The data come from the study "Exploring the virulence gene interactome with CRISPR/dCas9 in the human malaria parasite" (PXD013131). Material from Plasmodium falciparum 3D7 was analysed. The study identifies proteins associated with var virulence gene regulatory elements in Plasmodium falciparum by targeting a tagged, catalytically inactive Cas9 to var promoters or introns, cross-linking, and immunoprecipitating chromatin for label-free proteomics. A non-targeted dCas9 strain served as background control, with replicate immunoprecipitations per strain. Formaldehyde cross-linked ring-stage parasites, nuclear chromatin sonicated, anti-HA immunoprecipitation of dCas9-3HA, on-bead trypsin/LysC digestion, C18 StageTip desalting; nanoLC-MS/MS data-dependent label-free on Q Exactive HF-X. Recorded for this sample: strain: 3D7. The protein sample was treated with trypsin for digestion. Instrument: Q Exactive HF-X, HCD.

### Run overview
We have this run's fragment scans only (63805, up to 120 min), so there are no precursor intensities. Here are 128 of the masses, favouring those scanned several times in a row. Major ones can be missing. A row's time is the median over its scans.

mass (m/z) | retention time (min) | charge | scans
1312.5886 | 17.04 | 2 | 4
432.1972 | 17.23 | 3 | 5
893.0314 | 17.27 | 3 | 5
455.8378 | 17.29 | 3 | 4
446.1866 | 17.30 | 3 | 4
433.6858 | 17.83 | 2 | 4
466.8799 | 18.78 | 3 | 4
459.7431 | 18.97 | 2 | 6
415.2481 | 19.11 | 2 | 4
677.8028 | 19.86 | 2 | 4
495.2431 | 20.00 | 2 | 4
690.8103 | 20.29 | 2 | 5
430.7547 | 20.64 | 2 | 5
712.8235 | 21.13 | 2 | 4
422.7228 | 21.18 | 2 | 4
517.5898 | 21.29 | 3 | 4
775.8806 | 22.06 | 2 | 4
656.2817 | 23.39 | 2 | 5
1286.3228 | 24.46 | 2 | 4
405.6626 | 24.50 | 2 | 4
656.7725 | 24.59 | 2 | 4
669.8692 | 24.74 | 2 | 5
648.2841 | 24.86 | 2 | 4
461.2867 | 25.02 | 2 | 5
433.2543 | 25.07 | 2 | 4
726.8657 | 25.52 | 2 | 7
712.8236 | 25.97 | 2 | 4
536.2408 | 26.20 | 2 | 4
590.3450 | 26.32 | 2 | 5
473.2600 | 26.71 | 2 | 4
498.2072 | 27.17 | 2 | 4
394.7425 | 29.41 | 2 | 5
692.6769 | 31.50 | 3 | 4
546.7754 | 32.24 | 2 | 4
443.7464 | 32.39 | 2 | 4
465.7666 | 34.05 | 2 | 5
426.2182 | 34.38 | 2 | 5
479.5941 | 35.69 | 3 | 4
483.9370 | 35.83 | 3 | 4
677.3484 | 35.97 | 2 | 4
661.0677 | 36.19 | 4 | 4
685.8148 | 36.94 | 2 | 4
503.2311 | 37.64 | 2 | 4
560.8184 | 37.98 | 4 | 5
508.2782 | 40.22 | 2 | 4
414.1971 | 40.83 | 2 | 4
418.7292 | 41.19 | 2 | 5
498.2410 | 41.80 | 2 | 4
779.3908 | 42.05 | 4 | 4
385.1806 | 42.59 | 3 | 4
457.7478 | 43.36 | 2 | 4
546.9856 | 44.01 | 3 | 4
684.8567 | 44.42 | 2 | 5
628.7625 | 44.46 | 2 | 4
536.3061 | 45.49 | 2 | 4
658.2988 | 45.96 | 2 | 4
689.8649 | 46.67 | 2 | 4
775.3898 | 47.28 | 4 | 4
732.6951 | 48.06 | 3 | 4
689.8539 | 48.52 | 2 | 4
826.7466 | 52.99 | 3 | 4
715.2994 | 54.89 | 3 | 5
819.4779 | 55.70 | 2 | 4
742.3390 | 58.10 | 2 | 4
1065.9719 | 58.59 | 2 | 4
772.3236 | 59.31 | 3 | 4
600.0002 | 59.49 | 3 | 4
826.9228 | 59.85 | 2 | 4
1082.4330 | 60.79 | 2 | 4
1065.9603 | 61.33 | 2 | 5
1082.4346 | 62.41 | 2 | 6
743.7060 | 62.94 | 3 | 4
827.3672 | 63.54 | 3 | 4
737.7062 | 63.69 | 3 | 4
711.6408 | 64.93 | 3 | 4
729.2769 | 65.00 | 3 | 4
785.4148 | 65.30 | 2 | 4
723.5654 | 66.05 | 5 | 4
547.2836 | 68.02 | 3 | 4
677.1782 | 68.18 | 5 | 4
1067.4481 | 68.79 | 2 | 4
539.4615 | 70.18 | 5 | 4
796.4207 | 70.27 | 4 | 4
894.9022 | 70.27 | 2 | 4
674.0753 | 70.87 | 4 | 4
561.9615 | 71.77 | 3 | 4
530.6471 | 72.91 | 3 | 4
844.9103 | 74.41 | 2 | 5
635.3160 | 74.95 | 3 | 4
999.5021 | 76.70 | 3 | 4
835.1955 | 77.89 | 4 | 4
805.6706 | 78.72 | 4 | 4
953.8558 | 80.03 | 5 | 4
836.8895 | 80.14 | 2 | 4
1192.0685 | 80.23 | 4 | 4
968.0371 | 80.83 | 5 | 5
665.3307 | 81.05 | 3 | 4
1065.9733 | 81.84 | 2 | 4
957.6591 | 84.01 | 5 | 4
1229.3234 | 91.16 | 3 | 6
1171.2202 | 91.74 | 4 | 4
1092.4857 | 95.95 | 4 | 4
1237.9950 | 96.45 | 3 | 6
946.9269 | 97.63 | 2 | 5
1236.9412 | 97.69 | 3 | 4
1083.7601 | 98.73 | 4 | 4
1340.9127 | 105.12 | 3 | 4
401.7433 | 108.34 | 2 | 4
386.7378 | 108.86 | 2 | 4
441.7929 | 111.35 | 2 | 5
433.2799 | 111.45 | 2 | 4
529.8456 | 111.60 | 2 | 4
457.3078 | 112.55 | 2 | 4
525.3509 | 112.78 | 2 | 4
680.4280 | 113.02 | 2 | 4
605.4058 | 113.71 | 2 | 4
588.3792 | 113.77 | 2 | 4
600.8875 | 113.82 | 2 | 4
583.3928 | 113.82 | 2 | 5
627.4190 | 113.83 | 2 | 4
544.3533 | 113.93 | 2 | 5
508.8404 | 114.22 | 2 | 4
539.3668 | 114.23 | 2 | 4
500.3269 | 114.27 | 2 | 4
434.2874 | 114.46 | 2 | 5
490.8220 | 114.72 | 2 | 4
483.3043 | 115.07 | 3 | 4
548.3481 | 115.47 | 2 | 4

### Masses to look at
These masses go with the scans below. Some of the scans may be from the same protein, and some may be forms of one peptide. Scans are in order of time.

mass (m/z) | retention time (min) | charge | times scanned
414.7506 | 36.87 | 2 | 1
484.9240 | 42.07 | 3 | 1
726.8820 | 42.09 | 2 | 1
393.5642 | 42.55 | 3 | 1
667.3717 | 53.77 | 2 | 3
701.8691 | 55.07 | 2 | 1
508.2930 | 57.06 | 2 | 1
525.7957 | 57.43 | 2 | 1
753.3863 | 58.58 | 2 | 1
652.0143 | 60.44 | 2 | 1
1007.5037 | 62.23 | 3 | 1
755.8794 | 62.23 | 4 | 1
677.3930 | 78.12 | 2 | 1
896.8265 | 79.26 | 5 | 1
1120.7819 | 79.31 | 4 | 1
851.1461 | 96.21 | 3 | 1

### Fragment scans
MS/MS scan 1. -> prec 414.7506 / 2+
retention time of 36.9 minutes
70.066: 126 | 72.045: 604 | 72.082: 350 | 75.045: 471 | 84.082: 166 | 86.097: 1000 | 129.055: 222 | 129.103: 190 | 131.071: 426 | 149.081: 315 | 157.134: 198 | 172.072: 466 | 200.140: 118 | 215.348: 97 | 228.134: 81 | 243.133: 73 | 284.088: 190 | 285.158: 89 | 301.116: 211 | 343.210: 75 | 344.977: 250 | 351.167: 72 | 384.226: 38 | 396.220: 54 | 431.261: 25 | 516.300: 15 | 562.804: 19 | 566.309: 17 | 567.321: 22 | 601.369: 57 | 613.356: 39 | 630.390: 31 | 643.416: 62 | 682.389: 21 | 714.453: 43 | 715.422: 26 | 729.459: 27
Proposed peptides:
- LNGINLGK (98%)
Source protein: Multidrug resistance-associated protein 1 (PF3D7_0112200, Q9U0N4)
Assignments:
immonium K-NH3	84.082
immonium L/I	86.097
y1-H2O	129.103
a2	200.140
b2	228.134
b3	285.158
y4	431.261
y6	601.369
b7	682.389
y7	715.422

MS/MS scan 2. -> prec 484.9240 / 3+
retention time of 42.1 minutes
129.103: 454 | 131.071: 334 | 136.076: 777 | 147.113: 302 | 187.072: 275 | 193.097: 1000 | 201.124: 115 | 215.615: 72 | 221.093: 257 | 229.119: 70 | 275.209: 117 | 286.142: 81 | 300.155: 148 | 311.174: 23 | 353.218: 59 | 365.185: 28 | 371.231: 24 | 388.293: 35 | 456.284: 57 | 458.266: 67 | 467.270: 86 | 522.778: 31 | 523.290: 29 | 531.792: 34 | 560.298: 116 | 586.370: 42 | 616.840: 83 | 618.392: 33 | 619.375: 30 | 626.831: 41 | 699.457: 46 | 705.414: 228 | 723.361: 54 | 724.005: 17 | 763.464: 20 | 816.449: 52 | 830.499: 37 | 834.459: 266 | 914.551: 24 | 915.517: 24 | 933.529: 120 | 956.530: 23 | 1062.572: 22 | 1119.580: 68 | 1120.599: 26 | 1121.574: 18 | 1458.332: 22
Proposed peptides:
- GYLGEVESETIKK (99%)
Source protein: Plasmodium RESA N-terminal domain-containing protein (PF3D7_0936800, Q8I2F2)
Assignments:
y1-H2O	129.103
immonium Y	136.076
y1	147.113
int. GE	187.072
a2	193.097
int. EV-CO	201.124
b2	221.093
int. EV	229.119
y2	275.209
int. GEV	286.142
int. LGE	300.155
y6(2+)	353.218
y3	388.293
y8-H2O(2+)	458.266
y8(2+)	467.270
y9-H2O(2+)	522.778
y9(2+)	531.792
y10(2+)	560.298
y11(2+)	616.840
y5	618.392
y6	705.414
y7-H2O	816.449
y7	834.459
y8-H2O	915.517
y8	933.529
y9	1062.572
y10	1119.580

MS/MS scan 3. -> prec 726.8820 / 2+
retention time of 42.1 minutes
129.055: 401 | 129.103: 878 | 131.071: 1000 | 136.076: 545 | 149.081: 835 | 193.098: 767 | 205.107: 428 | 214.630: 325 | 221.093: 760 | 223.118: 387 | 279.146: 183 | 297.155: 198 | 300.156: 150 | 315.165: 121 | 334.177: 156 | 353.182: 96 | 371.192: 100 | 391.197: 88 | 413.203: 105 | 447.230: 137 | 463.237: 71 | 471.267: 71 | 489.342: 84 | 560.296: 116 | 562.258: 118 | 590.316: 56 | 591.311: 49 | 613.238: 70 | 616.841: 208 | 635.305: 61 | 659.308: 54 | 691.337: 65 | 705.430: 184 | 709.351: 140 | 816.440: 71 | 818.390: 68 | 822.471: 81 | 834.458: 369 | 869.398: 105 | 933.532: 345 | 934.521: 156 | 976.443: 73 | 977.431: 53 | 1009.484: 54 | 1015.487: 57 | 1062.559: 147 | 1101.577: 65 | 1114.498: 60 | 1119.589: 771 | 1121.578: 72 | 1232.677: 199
Same neutral mass as scan 2, at another charge and at about the same time. Shared peaks include scan 2's b2, y7, y8, y9, y10, y10(2+) and y11(2+).
Proposed peptides:
- GYLGEVESETIKK (99%)
Source protein: Plasmodium RESA N-terminal domain-containing protein (PF3D7_0936800, Q8I2F2)
Assignments:
y1-H2O	129.103
immonium Y	136.076
a2	193.098
b2	221.093
int. LGE	300.156
b3	334.177
b4	391.197
y4	489.342
y10(2+)	560.296
y11(2+)	616.841
y7-H2O	816.440
y7	834.458
y8	933.532
y9	1062.559
y10-H2O	1101.577
y10	1119.589
y11	1232.677

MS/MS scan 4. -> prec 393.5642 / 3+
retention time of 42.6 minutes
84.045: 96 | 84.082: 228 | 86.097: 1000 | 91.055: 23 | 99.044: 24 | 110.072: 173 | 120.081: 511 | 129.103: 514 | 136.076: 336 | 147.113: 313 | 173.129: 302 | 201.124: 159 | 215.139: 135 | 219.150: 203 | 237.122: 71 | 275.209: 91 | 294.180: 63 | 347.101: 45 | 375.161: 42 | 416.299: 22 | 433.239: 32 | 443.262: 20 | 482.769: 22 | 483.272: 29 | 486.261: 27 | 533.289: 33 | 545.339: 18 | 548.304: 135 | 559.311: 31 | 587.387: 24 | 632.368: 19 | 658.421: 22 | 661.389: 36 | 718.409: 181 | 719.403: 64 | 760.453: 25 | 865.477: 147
Proposed peptides:
- LTVFGIGSEKK (99%)
Source protein: Uncharacterized protein (PF3D7_1135400, Q8II11)
Assignments:
immonium E-H2O	84.045
immonium K-NH3	84.082
immonium L/I	86.097
immonium F	120.081
y1-H2O	129.103
y1	147.113
int. TV-CO	173.129
int. TV	201.124
b2	215.139
y2	275.209
y8(2+)	433.239
b4-H2O	443.262
y9(2+)	482.769
y5	548.304
y6	661.389
y7	718.409
y8	865.477

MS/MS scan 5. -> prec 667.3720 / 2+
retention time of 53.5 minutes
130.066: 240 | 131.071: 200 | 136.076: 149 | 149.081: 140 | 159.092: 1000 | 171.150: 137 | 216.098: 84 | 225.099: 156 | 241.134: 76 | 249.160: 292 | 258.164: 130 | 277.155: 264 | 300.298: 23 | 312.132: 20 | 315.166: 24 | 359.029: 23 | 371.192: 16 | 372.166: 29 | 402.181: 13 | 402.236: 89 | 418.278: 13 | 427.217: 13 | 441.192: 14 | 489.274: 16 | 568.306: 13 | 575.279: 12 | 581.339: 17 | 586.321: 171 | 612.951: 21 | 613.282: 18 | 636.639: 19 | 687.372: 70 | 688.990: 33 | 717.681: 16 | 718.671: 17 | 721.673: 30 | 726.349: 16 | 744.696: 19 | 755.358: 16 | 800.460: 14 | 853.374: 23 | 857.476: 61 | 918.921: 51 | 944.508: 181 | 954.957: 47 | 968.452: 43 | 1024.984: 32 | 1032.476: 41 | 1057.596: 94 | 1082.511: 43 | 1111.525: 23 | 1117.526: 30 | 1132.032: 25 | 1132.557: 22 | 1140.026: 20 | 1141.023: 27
Proposed peptides: no reliable match

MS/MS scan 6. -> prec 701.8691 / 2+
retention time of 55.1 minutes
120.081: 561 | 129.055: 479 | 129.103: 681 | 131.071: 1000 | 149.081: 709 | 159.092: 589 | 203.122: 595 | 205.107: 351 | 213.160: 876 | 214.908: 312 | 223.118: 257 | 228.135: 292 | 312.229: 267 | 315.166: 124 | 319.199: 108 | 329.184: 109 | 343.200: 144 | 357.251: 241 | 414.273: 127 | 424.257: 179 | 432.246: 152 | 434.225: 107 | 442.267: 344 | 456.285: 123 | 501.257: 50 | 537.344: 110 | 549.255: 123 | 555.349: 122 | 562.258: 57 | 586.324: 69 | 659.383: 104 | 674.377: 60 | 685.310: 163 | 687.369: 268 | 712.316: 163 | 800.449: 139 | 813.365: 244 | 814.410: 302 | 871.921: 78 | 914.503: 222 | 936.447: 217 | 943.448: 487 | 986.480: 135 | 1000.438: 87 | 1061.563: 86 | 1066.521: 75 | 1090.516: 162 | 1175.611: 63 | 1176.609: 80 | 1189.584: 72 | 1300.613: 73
Proposed peptides:
- LNNFNITNDPIK (99%)
Source protein: AP-1 complex subunit gamma, putative (PF3D7_1455500, Q8IKS3)
Assignments:
immonium F	120.081
y1-H2O	129.103
b2	228.135
y3	357.251
y5	586.324
y6	687.369
y7	800.449
y8	914.503
y9	1061.563
y10	1175.611
y10 isotope	1176.609

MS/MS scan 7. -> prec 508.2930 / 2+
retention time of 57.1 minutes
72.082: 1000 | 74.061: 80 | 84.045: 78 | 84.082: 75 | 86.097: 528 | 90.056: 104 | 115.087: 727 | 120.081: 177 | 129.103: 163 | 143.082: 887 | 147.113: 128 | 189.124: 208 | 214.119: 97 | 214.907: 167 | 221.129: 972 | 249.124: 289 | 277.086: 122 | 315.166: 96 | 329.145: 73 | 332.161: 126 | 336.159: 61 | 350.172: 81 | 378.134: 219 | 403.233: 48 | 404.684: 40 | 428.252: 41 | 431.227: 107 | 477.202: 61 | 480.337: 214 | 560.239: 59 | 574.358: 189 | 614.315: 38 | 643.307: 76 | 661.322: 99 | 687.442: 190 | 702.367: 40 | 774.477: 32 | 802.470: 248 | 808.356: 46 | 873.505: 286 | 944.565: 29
Proposed peptides:
- AAADISNLLK (99%)
Source protein: Kelch domain-containing protein, putative (PF3D7_1468100, Q8IKF6)
Assignments:
immonium K-NH3	84.082
immonium L/I	86.097
a2	115.087
y1-H2O	129.103
b2	143.082
y1	147.113
b3	214.119
int. ISN	315.166
b4	329.145
y8-H2O(2+)	428.252
y5	574.358
b7	643.307
y6	687.442
y7	802.470
y8	873.505

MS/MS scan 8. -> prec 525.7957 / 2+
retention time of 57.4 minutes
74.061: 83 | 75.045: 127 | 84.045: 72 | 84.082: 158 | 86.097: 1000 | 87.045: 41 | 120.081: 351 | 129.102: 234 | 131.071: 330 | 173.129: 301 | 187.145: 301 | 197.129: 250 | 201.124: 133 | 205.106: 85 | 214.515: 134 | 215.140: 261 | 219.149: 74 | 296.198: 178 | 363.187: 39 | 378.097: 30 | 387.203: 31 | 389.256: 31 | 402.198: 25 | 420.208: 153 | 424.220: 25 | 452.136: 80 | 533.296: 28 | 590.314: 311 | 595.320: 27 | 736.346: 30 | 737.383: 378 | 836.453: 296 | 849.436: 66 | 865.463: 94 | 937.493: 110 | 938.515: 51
Compared with scan 4, this peptide measures about 128.09 Da lighter. Recurring here: scan 4's b2. Moved by the same mass: that scan's y5 to 420.208 (y4 here), y6 to 533.296 (y5 here), y7 to 590.314 (y6 here), y8 to 737.383 (y7 here).
Proposed peptides:
- LTVFGIGSEK (99%)
Source protein: Uncharacterized protein (PF3D7_1135400, Q8II11)
Assignments:
immonium T	74.061
immonium E-H2O	84.045
immonium K-NH3	84.082
immonium L/I	86.097
immonium F	120.081
y1-H2O	129.102
int. TV-CO	173.129
a2	187.145
b2-H2O	197.129
int. TV	201.124
b2	215.140
b3-H2O	296.198
y3	363.187
y4-H2O	402.198
y4	420.208
y5	533.296
y6	590.314
y7	737.383
y8	836.453
y9	937.493

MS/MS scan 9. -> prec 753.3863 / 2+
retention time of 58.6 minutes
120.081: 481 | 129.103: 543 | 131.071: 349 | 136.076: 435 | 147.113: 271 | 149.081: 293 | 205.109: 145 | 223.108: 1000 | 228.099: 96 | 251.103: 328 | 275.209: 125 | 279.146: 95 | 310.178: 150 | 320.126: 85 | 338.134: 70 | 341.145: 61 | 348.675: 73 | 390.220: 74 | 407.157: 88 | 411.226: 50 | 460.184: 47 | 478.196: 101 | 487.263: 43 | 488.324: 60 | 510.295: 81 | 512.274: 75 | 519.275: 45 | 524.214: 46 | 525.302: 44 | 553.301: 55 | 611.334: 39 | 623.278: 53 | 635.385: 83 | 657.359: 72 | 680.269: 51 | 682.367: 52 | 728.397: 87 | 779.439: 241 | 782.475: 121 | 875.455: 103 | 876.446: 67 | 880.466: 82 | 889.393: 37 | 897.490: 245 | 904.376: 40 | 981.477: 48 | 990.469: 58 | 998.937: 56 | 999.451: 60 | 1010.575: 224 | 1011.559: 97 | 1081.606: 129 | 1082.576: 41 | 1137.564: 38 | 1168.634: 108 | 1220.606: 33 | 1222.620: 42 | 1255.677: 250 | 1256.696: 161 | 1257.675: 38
Proposed peptides:
- SYSSAIDFFNVKK (99%)
Source protein: Uncharacterized protein (PF3D7_1135400, Q8II11)
Assignments:
immonium F	120.081
y1-H2O	129.103
immonium Y	136.076
y1	147.113
a2	223.108
b2	251.103
y2	275.209
b3-H2O	320.126
b3	338.134
b4-H2O	407.157
b5-H2O	478.196
y4	488.324
int. DFFN	524.214
y5	635.385
y7-NH3	880.466
y7	897.490
y8	1010.575
y9	1081.606
y10	1168.634
y11	1255.677

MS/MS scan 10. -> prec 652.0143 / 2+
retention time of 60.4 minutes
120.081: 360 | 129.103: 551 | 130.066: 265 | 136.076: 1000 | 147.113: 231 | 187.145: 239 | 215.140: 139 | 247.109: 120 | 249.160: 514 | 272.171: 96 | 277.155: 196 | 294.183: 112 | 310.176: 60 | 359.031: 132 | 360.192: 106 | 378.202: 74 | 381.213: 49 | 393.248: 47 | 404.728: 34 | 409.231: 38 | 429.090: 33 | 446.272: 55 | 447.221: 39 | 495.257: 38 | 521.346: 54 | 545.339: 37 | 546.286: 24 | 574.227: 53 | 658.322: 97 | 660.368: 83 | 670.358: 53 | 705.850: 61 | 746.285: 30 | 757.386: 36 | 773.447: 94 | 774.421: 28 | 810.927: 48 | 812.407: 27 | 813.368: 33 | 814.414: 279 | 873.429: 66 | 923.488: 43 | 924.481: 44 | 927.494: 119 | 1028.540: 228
Proposed peptides: unknown
Seems to contain ions of: YLTLGVYNAYK/2 at m/z 652.85, with y1 147.113, b2 277.155, y2 310.176, b3 378.202, y3 381.213, y4 495.257, y5 658.322, y6 757.386, y7 814.414, b8 924.481, y8 927.494, y9 1028.540

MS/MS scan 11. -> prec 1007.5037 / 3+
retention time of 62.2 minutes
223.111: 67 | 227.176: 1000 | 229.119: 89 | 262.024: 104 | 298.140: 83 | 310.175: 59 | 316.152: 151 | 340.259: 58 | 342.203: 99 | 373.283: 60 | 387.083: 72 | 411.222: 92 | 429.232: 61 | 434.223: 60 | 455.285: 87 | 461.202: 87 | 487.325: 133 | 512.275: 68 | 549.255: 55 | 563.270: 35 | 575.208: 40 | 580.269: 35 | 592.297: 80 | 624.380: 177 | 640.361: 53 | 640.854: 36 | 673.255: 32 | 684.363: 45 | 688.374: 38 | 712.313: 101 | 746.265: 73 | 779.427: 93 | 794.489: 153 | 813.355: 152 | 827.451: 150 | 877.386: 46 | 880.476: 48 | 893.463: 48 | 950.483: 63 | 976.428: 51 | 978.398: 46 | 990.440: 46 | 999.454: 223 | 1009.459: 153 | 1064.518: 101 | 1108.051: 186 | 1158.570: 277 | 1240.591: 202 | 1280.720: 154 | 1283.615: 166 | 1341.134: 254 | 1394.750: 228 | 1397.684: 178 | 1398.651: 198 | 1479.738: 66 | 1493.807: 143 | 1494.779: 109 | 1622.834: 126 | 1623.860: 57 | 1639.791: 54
Proposed peptides:
- LLLDSYTSNNNYEVDENNKGIHNLLK (99%)
Source protein: Uncharacterized protein (PF3D7_1135400, Q8II11)
Assignments:
b2	227.176
int. LD	229.119
int. LDS-H2O	298.140
int. LDS	316.152
b3	340.259
int. LLD	342.203
y3	373.283
int. LLDS	429.232
b4	455.285
y4	487.325
y5	624.380
y11(2+)	640.361
y7	794.489
b8	893.463
y16(2+)	950.483
y18(2+)	1064.518
y19(2+)	1108.051
y20(2+)	1158.570
y22(2+)	1283.615
y23(2+)	1341.134
y12	1394.750
y24(2+)	1397.684
b12	1398.651
y13	1493.807
y14	1622.834

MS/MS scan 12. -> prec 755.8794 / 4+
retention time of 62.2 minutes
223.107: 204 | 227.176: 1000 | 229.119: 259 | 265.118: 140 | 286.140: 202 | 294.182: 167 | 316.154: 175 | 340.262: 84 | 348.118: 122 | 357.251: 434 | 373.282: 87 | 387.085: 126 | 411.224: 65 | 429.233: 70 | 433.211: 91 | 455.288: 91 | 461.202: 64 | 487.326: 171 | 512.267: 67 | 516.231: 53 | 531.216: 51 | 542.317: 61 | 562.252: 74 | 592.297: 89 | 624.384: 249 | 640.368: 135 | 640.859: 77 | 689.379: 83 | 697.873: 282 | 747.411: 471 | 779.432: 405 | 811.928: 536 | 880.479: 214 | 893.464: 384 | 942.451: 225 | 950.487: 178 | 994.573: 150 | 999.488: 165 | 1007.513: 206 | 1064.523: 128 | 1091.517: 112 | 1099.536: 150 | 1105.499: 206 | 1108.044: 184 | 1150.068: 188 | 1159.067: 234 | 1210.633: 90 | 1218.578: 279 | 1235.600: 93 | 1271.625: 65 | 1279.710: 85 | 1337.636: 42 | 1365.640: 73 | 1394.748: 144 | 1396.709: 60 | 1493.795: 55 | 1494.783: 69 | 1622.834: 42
The same neutral mass as scan 11, at another charge and at about the same time. The peaks in common include that scan's y5, y11(2+), y12, y13, y14, y16(2+), y18(2+) and y19(2+).
Proposed peptides:
- LLLDSYTSNNNYEVDENNKGIHNLLK (99%)
Source protein: Uncharacterized protein (PF3D7_1135400, Q8II11)
Assignments:
b2	227.176
int. LD	229.119
int. YT	265.118
int. LDS	316.154
b3	340.262
y3	373.282
int. LLDS	429.233
b4	455.288
y4	487.326
b5	542.317
y5	624.384
y11(2+)	640.368
y12(2+)	697.873
y13(2+)	747.411
y14(2+)	811.928
b8	893.464
y16(2+)	950.487
b9	1007.513
y18(2+)	1064.523
y19-NH3(2+)	1099.536
b19-NH3(2+)	1105.499
y19(2+)	1108.044
y20-NH3(2+)	1150.068
b11-NH3	1218.578
b11	1235.600
y11	1279.710
y12	1394.748
y13	1493.795
y14	1622.834

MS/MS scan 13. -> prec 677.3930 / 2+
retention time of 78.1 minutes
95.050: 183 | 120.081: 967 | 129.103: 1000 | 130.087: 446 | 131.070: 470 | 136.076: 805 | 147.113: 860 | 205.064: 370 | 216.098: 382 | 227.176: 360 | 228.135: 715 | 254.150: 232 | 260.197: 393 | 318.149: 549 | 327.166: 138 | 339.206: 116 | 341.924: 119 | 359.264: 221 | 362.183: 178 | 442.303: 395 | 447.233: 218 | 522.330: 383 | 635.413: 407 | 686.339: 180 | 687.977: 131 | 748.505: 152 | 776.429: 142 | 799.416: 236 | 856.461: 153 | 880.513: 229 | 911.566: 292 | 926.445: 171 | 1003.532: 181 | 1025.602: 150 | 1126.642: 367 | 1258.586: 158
Proposed peptides:
- INTNYILYVLK (99%)
Source protein: Serpentine receptor, putative (PF3D7_1215900, Q8I5P8)
Assignments:
y1-H2O	129.103
y1-NH3	130.087
immonium Y	136.076
y1	147.113
int. NT	216.098
int. IL	227.176
b2	228.135
y2	260.197
y3	359.264
y4	522.330
y5	635.413
y6	748.505
y7	911.566
y8	1025.602
y9	1126.642

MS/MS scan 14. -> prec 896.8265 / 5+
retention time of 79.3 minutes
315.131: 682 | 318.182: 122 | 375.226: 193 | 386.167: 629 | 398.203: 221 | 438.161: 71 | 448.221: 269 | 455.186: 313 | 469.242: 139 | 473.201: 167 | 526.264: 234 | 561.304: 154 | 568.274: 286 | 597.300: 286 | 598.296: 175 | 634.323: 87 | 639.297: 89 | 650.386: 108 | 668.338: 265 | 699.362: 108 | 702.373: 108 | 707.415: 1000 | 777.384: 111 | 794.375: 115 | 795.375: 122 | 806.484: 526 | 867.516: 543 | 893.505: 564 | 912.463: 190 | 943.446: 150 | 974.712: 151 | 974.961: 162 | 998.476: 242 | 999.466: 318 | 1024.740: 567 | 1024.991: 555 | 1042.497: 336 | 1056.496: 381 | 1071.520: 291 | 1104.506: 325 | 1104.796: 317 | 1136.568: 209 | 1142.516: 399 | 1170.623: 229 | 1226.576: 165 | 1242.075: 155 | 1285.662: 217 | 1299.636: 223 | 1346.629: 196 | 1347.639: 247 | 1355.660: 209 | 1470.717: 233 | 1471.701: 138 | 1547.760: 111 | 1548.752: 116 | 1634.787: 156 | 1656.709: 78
Proposed peptides:
- (+42.01)-ASNASLLNVKGEEDYHNLNSFFESHSYVDNYSVGFKDIK (90%)
Source protein: Elongation factor 1-beta (PF3D7_0913200, Q8I320)
Assignments:
b3	315.131
y3	375.226
b4	386.167
int. GFKD	448.221
b5-H2O	455.186
b5	473.201
b6-H2O	568.274
y11-H2O(2+)	634.323
y5	650.386
b7	699.362
y6	707.415
y7	806.484
y8	893.505
b9	912.463
b18(2+)	999.466
y26(3+)	1042.497
b19(2+)	1056.496
y10	1170.623
y21(2+)	1242.075
y11	1285.662
b24-NH3(2+)	1346.629
b13	1355.660
b14	1470.717
y13	1547.760
y13 isotope	1548.752
y14	1634.787

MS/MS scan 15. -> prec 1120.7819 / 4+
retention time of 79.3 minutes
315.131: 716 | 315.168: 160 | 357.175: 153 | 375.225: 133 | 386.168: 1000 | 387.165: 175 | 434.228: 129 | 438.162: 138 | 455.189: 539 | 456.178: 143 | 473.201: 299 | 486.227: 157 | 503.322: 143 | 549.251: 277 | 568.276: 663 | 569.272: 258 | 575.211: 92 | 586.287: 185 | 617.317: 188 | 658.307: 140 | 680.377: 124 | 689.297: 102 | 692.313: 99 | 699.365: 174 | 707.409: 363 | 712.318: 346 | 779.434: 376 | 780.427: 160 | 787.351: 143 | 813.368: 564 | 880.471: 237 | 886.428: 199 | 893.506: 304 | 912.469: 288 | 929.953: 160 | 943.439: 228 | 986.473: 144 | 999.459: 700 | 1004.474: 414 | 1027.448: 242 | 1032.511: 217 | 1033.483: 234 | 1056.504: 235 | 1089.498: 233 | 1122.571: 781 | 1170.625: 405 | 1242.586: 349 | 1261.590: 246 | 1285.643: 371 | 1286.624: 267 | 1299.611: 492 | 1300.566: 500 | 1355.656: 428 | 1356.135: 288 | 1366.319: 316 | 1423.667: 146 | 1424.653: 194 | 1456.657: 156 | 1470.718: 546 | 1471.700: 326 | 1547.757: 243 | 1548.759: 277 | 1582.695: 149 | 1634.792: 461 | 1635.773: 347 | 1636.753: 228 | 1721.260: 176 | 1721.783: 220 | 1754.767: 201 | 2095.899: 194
Same neutral mass as scan 14, at another charge and at about the same time. Recurring here: that scan's b19(2+), y3, y6, y8, y10, y11, y13 and y14.
Proposed peptides:
- (+42.01)-ASNASLLNVKGEEDYHNLNSFFESHSYVDNYSVGFKDIK (99%)
Source protein: Elongation factor 1-beta (PF3D7_0913200, Q8I320)
Assignments:
b3	315.131
int. KGE	315.168
y3	375.225
b4	386.168
b5-H2O	455.189
b5-NH3	456.178
b5	473.201
y4	503.322
b6-H2O	568.276
b6	586.287
b7	699.365
y6	707.409
y15(2+)	886.428
y8	893.506
b9	912.469
y16(2+)	929.953
b19(2+)	1056.504
y10	1170.625
y11	1285.643
b13	1355.656
b25(2+)	1423.667
b14	1470.718
y13	1547.757
y13 isotope	1548.759
y14	1634.792

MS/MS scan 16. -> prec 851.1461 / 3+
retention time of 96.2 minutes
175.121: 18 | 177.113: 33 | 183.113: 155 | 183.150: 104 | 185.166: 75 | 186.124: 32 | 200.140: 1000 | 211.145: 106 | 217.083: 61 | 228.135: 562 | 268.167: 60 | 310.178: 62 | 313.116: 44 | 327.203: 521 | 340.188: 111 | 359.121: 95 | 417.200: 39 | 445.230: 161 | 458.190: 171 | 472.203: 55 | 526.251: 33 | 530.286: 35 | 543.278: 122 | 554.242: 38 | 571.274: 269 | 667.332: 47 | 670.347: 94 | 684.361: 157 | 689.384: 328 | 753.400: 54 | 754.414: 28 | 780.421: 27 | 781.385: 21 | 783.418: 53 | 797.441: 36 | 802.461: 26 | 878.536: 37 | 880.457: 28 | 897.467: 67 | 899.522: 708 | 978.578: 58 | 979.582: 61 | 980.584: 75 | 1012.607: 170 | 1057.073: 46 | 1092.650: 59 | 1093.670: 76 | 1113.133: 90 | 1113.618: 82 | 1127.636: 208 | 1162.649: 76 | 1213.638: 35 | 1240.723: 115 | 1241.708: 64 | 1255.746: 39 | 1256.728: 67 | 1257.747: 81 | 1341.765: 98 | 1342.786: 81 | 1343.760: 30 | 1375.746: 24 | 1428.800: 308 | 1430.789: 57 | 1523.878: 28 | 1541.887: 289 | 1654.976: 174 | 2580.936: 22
Proposed peptides:
- NLVIDENVILSTLDIPLPSETKK (99%)
Source protein: Replication factor C subunit 3, putative (PF3D7_1463200, Q8IKK4)
Assignments:
int. IP-CO	183.150
a2	200.140
int. IP	211.145
int. SE	217.083
b2	228.135
b3-NH3	310.178
b3	327.203
int. DEN	359.121
int. STLD	417.200
int. DENV	458.190
int. IDEN	472.203
int. PSETK	543.278
b6-NH3	667.332
b6	684.361
y6	689.384
b7-NH3	781.385
y7	802.461
b8	897.467
y8	899.522
y9	1012.607
y20(2+)	1113.133
y10	1127.636
y21(2+)	1162.649
y11	1240.723
y12	1341.765
y13	1428.800
y14-H2O	1523.878
y14	1541.887
y15	1654.976

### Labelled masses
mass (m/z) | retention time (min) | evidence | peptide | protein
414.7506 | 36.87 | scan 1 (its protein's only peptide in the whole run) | LNGINLGK | Multidrug resistance-associated protein 1 (Q9U0N4) (rests on one peptide)
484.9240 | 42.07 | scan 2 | GYLGEVESETIKK | Plasmodium RESA N-terminal domain-containing protein (Q8I2F2)
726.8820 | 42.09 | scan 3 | GYLGEVESETIKK | Plasmodium RESA N-terminal domain-containing protein (Q8I2F2)
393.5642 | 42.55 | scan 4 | LTVFGIGSEKK | Uncharacterized protein (Q8II11)
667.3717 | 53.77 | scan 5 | not assigned | -
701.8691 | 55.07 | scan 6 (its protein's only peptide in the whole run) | LNNFNITNDPIK | AP-1 complex subunit gamma, putative (Q8IKS3) (rests on one peptide)
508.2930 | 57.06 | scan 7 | AAADISNLLK | Kelch domain-containing protein, putative (Q8IKF6)
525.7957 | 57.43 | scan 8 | LTVFGIGSEK | Uncharacterized protein (Q8II11)
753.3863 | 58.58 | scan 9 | SYSSAIDFFNVKK | Uncharacterized protein (Q8II11)
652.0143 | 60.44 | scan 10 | not assigned | -
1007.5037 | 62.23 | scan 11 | LLLDSYTSNNNYEVDENNKGIHNLLK | Uncharacterized protein (Q8II11)
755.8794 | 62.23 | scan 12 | LLLDSYTSNNNYEVDENNKGIHNLLK | Uncharacterized protein (Q8II11)
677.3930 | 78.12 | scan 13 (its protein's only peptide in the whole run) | INTNYILYVLK | Serpentine receptor, putative (Q8I5P8) (rests on one peptide)
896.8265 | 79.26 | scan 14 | (+42.01)-ASNASLLNVKGEEDYHNLNSFFESHSYVDNYSVGFKDIK | Elongation factor 1-beta (Q8I320)
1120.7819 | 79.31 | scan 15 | (+42.01)-ASNASLLNVKGEEDYHNLNSFFESHSYVDNYSVGFKDIK | Elongation factor 1-beta (Q8I320)
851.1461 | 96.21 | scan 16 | NLVIDENVILSTLDIPLPSETKK | Replication factor C subunit 3, putative (Q8IKK4)

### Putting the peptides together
- Scans 4, 8, 9, 11 and 12: 4 peptides of Uncharacterized protein (PF3D7_1135400, Q8II11). These scans cover residues 122-132 and 135-173 of its 245 residues.